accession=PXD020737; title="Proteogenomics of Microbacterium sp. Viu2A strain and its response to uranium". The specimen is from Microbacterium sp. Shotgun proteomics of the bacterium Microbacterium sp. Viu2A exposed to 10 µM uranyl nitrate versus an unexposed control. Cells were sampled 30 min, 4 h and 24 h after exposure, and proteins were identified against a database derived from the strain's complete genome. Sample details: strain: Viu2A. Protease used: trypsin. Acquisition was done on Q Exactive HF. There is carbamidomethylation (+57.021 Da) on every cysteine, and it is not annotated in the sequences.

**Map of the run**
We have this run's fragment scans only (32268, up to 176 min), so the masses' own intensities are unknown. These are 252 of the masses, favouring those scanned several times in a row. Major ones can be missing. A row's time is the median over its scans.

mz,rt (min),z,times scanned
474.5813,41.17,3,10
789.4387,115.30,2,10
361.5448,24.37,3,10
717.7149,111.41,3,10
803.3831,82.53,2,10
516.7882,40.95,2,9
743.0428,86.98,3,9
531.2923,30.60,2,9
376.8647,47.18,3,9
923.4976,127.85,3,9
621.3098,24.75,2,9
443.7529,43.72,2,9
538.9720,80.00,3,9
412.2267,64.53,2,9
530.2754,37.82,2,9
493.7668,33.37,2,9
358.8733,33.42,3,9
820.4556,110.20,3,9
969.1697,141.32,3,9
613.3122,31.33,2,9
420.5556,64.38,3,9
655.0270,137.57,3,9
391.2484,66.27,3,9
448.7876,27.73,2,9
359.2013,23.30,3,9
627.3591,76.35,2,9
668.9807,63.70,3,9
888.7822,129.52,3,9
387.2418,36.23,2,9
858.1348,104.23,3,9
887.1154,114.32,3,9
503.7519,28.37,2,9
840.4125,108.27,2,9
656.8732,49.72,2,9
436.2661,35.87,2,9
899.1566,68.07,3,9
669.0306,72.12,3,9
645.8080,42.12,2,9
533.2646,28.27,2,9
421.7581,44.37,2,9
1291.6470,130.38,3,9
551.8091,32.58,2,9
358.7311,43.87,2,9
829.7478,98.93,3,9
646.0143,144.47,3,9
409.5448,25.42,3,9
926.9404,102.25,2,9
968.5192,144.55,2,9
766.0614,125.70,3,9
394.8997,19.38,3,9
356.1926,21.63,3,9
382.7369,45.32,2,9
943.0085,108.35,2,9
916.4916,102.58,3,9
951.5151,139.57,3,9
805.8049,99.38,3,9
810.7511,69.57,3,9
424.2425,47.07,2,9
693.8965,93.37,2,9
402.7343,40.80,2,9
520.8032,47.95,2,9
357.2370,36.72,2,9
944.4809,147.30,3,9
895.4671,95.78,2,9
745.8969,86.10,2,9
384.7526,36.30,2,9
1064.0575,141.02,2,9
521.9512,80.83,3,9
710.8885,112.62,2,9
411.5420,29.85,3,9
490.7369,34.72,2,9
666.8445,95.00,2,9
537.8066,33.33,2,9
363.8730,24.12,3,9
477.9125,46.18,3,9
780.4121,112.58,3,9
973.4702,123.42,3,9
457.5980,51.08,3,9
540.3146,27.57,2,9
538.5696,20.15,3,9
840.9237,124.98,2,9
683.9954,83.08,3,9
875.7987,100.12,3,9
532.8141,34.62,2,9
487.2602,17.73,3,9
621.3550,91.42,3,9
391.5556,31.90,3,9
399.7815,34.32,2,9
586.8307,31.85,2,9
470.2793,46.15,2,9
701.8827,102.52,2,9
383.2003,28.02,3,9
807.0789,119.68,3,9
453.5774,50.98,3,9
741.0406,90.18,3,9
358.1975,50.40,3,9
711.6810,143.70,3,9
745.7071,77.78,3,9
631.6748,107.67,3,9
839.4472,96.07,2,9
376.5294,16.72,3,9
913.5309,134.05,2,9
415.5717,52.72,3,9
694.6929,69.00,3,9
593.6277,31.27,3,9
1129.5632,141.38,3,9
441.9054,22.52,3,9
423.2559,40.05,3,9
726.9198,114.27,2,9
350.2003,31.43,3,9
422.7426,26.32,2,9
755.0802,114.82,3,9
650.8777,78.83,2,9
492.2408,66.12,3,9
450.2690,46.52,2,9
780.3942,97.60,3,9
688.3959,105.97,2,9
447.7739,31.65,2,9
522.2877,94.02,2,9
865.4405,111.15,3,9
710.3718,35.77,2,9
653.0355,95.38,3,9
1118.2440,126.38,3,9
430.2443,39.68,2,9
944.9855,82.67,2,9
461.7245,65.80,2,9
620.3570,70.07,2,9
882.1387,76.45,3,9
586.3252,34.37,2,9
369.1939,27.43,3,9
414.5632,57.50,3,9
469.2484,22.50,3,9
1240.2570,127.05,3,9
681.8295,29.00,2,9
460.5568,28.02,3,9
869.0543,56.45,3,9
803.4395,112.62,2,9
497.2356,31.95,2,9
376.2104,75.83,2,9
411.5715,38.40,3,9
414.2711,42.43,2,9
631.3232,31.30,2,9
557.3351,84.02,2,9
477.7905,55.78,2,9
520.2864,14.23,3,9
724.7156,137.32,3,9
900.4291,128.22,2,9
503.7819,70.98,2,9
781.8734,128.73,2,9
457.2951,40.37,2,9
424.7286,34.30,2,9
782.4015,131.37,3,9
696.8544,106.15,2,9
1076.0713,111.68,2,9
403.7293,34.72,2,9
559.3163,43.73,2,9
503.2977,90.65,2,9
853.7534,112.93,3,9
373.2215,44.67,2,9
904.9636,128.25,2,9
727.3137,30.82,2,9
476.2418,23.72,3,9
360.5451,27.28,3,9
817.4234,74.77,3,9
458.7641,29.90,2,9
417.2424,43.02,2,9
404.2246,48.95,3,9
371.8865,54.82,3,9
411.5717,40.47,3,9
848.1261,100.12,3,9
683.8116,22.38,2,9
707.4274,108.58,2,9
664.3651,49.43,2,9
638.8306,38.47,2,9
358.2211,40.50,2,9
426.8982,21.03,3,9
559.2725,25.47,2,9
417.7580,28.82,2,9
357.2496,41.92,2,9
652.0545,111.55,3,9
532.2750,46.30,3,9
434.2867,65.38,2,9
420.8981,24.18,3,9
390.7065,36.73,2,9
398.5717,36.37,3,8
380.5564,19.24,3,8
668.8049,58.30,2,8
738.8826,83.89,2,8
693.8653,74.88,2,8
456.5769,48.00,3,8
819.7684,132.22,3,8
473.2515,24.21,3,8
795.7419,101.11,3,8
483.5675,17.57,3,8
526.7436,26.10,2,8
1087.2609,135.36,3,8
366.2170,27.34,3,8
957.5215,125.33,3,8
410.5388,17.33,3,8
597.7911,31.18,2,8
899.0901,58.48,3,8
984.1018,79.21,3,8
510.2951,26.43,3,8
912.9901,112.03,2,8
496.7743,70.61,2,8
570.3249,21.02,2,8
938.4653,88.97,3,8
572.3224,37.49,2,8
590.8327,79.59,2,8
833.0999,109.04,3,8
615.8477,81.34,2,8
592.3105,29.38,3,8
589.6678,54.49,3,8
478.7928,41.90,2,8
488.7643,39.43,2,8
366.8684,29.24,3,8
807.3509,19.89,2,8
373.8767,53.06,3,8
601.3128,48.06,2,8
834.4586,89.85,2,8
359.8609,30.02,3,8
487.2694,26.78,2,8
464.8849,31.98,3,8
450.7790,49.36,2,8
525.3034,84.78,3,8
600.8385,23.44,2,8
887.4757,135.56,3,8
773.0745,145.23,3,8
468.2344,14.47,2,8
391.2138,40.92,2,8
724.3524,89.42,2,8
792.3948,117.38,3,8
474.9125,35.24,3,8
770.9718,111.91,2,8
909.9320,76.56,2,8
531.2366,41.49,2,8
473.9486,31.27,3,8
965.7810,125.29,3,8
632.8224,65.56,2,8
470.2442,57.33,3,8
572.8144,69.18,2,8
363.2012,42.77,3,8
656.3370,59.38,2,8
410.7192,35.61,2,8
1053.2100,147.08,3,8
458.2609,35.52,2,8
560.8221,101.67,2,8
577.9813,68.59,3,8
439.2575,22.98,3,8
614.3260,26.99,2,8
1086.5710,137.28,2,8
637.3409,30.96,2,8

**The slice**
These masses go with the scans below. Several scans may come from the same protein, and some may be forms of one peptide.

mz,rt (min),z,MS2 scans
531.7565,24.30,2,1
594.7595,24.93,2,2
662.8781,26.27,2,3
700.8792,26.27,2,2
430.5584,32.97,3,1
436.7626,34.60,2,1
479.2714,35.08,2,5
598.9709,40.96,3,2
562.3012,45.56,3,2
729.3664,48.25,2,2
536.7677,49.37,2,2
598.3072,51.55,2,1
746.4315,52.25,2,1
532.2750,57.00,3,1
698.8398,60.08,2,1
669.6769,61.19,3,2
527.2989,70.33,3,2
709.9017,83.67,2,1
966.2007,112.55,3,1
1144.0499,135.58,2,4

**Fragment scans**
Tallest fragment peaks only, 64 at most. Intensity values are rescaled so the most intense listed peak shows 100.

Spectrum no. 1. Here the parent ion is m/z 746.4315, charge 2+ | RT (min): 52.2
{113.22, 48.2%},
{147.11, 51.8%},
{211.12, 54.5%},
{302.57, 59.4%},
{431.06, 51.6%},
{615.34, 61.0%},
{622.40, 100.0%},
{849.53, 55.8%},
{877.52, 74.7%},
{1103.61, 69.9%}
Possible peptides:
1. ARPVVVPSAPELEK, probability 90%
What each peak is: 147.11: y1, 615.34: y5, 622.40: b6, 877.52: b9, 1103.61: b11, 211.12: b2-NH3, 849.53: a9

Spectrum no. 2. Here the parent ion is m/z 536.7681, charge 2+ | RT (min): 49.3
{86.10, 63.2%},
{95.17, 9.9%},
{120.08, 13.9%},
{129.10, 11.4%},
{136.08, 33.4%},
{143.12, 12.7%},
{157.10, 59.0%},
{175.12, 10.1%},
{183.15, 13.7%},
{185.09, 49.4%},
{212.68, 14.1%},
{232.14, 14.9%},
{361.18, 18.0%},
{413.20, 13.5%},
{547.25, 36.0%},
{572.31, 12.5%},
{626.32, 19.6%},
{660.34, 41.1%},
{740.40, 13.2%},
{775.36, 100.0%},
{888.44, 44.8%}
Possible peptides:
1. SPIDLADEGR, probability 99%
What each peak is: 175.12: y1, 232.14: y2, 361.18: y3, 547.25: y5, 660.34: y6, 775.36: y7, 888.44: y8, 185.09: b2, 413.20: b4, 157.10: a2, 86.10: Imm-L/I

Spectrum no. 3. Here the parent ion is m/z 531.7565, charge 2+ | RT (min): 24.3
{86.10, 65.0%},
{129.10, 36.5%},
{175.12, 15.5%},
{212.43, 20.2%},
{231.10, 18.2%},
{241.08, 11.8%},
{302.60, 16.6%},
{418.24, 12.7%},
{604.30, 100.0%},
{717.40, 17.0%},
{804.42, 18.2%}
Possible peptides:
1. EESLGEAATR, probability 99%
What each peak is: 175.12: y1, 418.24: y4, 604.30: y6, 804.42: y8, 241.08: b2-H2O, 231.10: a2, 86.10: Imm-L/I

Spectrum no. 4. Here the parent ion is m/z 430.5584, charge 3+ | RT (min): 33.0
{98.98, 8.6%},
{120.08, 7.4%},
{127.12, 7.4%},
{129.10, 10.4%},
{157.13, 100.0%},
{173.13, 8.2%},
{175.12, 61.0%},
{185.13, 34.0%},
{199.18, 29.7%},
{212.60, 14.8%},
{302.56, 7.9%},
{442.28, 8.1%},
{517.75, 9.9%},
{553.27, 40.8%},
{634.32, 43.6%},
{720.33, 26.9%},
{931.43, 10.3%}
Possible peptides:
1. ALASARPGEFDR, probability 90%
What each peak is: 175.12: y1, 720.33: y6, 517.75: y9²⁺, 553.27: y10²⁺, 185.13: b2, 157.13: a2, 120.08: Imm-F

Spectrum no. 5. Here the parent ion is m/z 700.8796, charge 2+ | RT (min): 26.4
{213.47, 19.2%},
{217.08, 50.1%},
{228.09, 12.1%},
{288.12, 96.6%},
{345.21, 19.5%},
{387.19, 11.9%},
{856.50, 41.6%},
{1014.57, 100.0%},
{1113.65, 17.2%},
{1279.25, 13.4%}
Possible peptides:
1. TDAVGTGANRLPTK, probability 90%
What each peak is: 345.21: y3, 856.50: y8, 1014.57: y10, 217.08: b2, 288.12: b3, 387.19: b4

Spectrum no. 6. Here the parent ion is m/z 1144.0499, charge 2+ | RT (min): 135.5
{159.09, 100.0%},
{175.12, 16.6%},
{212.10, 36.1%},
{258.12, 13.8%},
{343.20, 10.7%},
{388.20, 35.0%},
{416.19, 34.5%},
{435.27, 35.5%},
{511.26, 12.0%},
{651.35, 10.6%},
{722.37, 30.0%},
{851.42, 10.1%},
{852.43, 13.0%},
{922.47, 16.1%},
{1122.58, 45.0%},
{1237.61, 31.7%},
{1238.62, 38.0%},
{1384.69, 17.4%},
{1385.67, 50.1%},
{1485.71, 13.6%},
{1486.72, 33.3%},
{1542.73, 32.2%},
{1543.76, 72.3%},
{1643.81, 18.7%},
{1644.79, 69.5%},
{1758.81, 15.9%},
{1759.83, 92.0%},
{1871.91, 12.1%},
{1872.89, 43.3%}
Possible peptides:
1. GTAWLDTGTFDSLAEATDFIR, probability 99%
What each peak is: 175.12: y1, 435.27: y3, 651.35: y5, 722.37: y6, 851.42: y7, 922.47: y8, 1122.58: y10, 1237.61: y11, 1384.69: y12, 1485.71: y13, 1542.73: y14, 1643.81: y15, 1758.81: y16, 1871.91: y17, 416.19: b4, 212.10: b3-H2O, 511.26: b5-H2O, 388.20: a4, 258.12: internal-AW, 159.09: Imm-W, 1238.62: y11 M+1

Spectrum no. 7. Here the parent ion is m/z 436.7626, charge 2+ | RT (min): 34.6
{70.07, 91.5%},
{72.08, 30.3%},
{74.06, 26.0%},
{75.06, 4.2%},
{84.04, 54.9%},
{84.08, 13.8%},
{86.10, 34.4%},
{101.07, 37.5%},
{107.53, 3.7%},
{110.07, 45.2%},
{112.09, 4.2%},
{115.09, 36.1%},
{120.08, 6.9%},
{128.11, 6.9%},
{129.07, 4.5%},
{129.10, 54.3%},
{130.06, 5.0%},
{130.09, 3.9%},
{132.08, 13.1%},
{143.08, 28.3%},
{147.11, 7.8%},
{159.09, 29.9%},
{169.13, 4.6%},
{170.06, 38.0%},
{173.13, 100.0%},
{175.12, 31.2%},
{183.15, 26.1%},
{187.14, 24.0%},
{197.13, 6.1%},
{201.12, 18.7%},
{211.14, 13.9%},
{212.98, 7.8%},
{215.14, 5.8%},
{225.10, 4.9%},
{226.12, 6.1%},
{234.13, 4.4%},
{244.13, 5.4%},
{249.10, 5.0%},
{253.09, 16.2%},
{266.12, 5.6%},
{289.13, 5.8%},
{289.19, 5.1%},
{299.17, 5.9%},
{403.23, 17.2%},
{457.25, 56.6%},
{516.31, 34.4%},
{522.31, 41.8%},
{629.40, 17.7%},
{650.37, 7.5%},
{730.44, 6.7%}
Possible peptides:
1. AATLLNAAK, probability 99%
What each peak is: 147.11: y1, 289.19: y3, 403.23: y4, 516.31: y5, 629.40: y6, 730.44: y7, 143.08: b2, 244.13: b3, 129.10: y1-H2O, 130.09: y1-NH3, 201.12: y2-NH3, 226.12: b3-H2O, 115.09: a2, 299.17: internal-LNA, 74.06: Imm-T, 84.08: Imm-K-NH3, 86.10: Imm-L/I

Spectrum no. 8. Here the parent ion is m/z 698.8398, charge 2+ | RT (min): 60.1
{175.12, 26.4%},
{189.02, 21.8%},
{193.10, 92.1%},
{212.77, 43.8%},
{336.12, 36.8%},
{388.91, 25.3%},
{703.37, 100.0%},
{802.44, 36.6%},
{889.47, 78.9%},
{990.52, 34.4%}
Possible peptides:
1. GYDATSVADITQR, probability 99%
What each peak is: 175.12: y1, 703.37: y6, 802.44: y7, 889.47: y8, 990.52: y9, 336.12: b3, 193.10: a2

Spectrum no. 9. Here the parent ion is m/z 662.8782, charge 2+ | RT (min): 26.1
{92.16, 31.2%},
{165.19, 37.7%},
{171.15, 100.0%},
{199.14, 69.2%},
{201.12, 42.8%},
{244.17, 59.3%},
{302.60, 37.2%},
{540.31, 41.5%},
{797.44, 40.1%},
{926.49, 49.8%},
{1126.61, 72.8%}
Possible peptides:
1. VVSLEEKPAQPK, probability 90%
What each peak is: 244.17: y2, 540.31: y5, 797.44: y7, 926.49: y8, 1126.61: y10, 199.14: b2, 171.15: a2, 201.12: internal-SL

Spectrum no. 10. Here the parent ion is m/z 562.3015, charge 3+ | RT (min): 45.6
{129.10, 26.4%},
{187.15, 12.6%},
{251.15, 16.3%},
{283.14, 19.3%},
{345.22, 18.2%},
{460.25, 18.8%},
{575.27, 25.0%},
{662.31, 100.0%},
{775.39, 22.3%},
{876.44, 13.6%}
Possible peptides:
1. VKVAEPGQTLSDDVAR, probability 90%
What each peak is: 345.22: y3, 460.25: y4, 575.27: y5, 662.31: y6, 775.39: y7, 876.44: y8, 283.14: internal-PGQ

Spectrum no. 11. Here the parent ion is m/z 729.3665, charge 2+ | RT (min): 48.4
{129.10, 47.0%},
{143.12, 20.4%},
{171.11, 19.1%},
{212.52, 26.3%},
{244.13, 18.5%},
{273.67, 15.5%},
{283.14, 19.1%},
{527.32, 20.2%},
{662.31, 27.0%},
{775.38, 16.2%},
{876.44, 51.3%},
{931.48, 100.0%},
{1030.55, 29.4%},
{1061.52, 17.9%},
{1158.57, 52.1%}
Relative to scan 10, this peptide measures about 227.16 Da lighter. Shared peaks include scan 10's y6, y7 and y8.
Possible peptides:
1. VAEPGQTLSDDVAR, probability 90%
What each peak is: 662.31: y6, 775.38: y7, 876.44: y8, 1061.52: y10, 1158.57: y11, 171.11: b2, 143.12: a2, 283.14: internal-PGQ

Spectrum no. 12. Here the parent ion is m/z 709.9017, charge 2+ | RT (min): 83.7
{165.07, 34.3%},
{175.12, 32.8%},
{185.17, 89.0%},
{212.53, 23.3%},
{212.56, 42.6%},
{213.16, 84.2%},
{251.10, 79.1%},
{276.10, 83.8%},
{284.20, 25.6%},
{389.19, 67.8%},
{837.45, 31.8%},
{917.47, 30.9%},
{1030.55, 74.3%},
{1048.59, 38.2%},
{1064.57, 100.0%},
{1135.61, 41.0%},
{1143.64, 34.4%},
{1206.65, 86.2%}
Possible peptides:
1. VIAAGGLYVLGTER, probability 90%
What each peak is: 175.12: y1, 837.45: y7, 1064.57: y10, 1135.61: y11, 1206.65: y12, 213.16: b2, 284.20: b3, 185.17: a2
Likely interfering peptide: M[Oxidation]QILDAVDAASLR, charge 2, m/z 709.87; its peaks: 276.10: b2, 389.19: b3, 917.47: y9, 1030.55: y10, 1143.64: y11

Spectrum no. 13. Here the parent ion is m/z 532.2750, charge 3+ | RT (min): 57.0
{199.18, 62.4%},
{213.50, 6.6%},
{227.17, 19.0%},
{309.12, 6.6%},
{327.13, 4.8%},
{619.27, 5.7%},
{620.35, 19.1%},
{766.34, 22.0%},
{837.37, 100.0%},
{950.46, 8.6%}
Possible peptides:
1. [Gln->pyro-Glu]-QELSMPPAIEAAQVK, probability 60%
2. something else, probability 40%
What each peak is: 766.34: b7, 837.37: b8, 950.46: b9

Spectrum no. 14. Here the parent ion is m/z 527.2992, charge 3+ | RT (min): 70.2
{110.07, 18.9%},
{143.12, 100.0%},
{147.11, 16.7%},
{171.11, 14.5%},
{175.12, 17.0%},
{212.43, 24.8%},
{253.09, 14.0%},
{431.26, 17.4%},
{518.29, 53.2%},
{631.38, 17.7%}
Possible peptides:
1. GIALHDITQISGQVK, probability 90%
What each peak is: 147.11: y1, 431.26: y4, 518.29: y5, 631.38: y6, 171.11: b2, 143.12: a2, 253.09: internal-HD, 110.07: Imm-H

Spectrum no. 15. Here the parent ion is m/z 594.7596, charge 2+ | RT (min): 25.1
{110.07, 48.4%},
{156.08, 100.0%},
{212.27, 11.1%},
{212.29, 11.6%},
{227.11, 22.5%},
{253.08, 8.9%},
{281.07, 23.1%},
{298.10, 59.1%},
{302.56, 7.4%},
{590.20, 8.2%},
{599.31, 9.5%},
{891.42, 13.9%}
Possible peptides:
1. CHYELSTAAH, probability 90%
What each peak is: 156.08: y1, 227.11: y2, 599.31: y6, 891.42: y8, 298.10: b2, 590.20: b4, 110.07: Imm-H

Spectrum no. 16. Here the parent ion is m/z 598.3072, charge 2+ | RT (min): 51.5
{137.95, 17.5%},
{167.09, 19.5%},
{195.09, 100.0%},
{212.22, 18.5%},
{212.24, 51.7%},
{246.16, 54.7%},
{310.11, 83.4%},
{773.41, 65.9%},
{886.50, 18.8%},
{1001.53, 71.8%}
Possible peptides:
1. GHDILAEVDAR, probability 90%
What each peak is: 246.16: y2, 773.41: y7, 886.50: y8, 1001.53: y9, 195.09: b2, 310.11: b3, 167.09: a2

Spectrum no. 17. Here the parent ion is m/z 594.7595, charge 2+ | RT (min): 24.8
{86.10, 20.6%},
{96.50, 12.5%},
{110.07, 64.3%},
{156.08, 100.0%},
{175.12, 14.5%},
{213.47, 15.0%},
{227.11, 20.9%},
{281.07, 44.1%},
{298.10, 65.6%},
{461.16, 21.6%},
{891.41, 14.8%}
The same precursor as scan 15 and at about the same time. Shared peaks include that scan's b2, y1, y2 and y8.
Possible peptides:
1. CHYELSTAAH, probability 90%
What each peak is: 156.08: y1, 227.11: y2, 891.41: y8, 298.10: b2, 461.16: b3, 86.10: Imm-L/I, 110.07: Imm-H

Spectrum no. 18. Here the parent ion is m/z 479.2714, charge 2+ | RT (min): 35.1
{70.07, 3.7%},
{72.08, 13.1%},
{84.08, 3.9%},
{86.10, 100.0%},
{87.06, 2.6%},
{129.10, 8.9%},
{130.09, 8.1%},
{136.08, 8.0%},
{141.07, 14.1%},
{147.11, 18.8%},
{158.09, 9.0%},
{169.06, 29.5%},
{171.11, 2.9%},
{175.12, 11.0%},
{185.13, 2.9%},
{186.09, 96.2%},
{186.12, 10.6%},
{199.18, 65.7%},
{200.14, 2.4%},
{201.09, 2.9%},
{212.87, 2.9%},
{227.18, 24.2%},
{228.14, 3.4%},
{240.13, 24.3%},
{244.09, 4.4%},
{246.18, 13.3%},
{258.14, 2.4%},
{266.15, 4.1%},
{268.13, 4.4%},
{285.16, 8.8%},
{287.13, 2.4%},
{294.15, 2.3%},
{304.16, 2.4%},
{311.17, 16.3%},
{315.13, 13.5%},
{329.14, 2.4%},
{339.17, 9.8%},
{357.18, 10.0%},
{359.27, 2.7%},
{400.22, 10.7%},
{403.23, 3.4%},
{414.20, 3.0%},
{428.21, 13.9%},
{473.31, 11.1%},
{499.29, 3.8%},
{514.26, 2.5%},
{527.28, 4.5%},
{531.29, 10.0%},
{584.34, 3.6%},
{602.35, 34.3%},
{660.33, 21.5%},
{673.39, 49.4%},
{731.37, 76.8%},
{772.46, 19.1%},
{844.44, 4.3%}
Possible peptides:
1. ANVAENIVK, probability 99%
What each peak is: 147.11: y1, 246.18: y2, 359.27: y3, 473.31: y4, 602.35: y5, 673.39: y6, 772.46: y7, 186.09: b2, 285.16: b3, 129.10: y1-H2O, 130.09: y1-NH3, 584.34: y5-H2O, 169.06: b2-NH3, 268.13: b3-NH3, 339.17: b4-NH3, 158.09: a2, 171.11: internal-VA, 200.14: internal-NI-CO, 201.09: internal-AE, 228.14: internal-NI, 244.09: internal-EN, 315.13: internal-AEN, 357.18: internal-ENI, 414.20: internal-NVAE, 428.21: internal-AENI, 72.08: Imm-V, 84.08: Imm-K-NH3, 86.10: Imm-L/I, 87.06: Imm-N

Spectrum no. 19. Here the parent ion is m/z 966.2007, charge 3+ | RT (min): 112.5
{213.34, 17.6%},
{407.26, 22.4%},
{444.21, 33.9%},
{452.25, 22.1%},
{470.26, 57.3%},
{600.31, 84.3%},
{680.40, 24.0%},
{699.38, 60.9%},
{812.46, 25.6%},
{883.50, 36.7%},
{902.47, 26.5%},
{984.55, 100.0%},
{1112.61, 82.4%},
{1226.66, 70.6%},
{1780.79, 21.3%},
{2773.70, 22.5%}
Possible peptides:
1. TATPVPIPQGAPVAVSAINGATAIVRPVND, probability 90%
What each peak is: 444.21: y4, 600.31: y5, 699.38: y6, 812.46: y7, 883.50: y8, 984.55: y9, 1112.61: y11, 1226.66: y12, 470.26: b5, 680.40: b7, 452.25: b5-H2O, 407.26: internal-PVPI

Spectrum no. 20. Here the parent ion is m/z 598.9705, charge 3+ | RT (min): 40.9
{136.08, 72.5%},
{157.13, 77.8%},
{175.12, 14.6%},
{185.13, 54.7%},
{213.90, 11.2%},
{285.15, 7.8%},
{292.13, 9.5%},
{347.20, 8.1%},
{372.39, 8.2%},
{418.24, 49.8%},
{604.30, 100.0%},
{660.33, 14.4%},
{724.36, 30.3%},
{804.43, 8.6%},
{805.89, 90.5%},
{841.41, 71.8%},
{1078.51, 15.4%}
Relative to scan 3, the neutral mass is about 732.39 Da heavier. Shared peaks include that scan's y1, y4, y6 and y8.
Possible peptides:
1. IAYQTREESLGEAATR, probability 99%
What each peak is: 175.12: y1, 347.20: y3, 418.24: y4, 604.30: y6, 804.43: y8, 660.33: y12²⁺, 724.36: y13²⁺, 805.89: y14²⁺, 841.41: y15²⁺, 185.13: b2, 1078.51: b9, 157.13: a2, 292.13: internal-YQ, 136.08: Imm-Y

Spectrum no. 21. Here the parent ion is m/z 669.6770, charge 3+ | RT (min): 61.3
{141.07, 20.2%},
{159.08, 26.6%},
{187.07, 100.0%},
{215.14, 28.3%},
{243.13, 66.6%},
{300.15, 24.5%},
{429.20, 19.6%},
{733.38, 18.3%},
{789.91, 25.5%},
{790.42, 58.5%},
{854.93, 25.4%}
Possible peptides:
1. GELEITDVNREYLDRGK, probability 90%
What each peak is: 733.38: y12²⁺, 789.91: y13²⁺, 187.07: b2, 300.15: b3, 429.20: b4, 159.08: a2, 215.14: internal-IT, 243.13: internal-EL

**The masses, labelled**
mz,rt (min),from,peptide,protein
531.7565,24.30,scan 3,EESLGEAATR,secA
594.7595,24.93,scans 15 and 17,CHYELSTAAH,O-succinylbenzoate synthase (A0ACD4B8Q7)
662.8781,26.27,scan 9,VVSLEEKPAQPK,rfbA
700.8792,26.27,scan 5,TDAVGTGANRLPTK,BCCT family transporter (A0AAD3X071)
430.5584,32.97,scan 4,ALASARPGEFDR,Transcription antitermination factor NusB (A0AAJ6ARH7)
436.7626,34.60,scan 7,AATLLNAAK,poxB
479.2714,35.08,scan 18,ANVAENIVK,poxB
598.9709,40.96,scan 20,IAYQTREESLGEAATR,secA
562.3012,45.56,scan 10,VKVAEPGQTLSDDVAR,O-succinylbenzoate synthase (A0ACD4B8Q7)
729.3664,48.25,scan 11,VAEPGQTLSDDVAR,O-succinylbenzoate synthase (A0ACD4B8Q7)
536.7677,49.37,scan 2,SPIDLADEGR,Transcription antitermination factor NusB (A0AAJ6ARH7)
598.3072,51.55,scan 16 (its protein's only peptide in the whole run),GHDILAEVDAR,Uncharacterized protein (A0ACD4BAF7) (rests on one peptide)
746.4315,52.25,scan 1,ARPVVVPSAPELEK,poxB
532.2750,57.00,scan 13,[Gln->pyro-Glu]-QELSMPPAIEAAQVK (uncertain),"poxB, if the peptide is right"
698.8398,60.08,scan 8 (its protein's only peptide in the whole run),GYDATSVADITQR,TetR family transcriptional regulator (A0A4Y4B294) (rests on one peptide)
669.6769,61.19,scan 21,GELEITDVNREYLDRGK,rfbA
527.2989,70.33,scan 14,GIALHDITQISGQVK,Membrane protein (A0A4Y4B2P9)
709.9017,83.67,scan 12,VIAAGGLYVLGTER,secA
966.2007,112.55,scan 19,TATPVPIPQGAPVAVSAINGATAIVRPVND,Membrane protein (A0A4Y4B2P9)
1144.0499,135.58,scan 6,GTAWLDTGTFDSLAEATDFIR,rfbA

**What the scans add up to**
- Scans 1, 7 and 18: 3 peptides of Pyruvate dehydrogenase [ubiquinone] (poxB, A0A4Y4B5I4, Microbacterium maritypicum). These scans cover residues 2-10 and 178-200 of its 574 residues. Scan 13 may belong here too.
- Scans 2 and 4: 2 peptides of Transcription antitermination factor NusB (PWF71_08155, A0AAJ6ARH7, Microbacterium maritypicum). These scans cover residues 349-360 and 453-462 of its 499 residues.
- Scans 3, 12 and 20: 3 peptides of Protein translocase subunit SecA (secA, A0AAJ5V9M0, Microbacterium maritypicum). These scans cover residues 545-558 and 745-760 of its 933 residues.
- Scans 6, 9 and 21: 3 peptides of Glucose-1-phosphate thymidylyltransferase RfbA (rfbA, A0ACD4B2Y3, Microbacterium maritypicum). These scans cover residues 153-164, 192-208 and 217-237 of its 290 residues.
- Scans 10, 11, 15 and 17: 3 peptides of O-succinylbenzoate synthase (NMQ05_03795, A0ACD4B8Q7, Microbacterium maritypicum). These scans cover residues 106-121 and 318-327 of its 327 residues.
- Scans 14 and 19: 2 peptides of Membrane protein (MLI01_08930, A0A4Y4B2P9, Microbacterium maritypicum). These scans cover residues 103-117 and 128-157 of its 157 residues.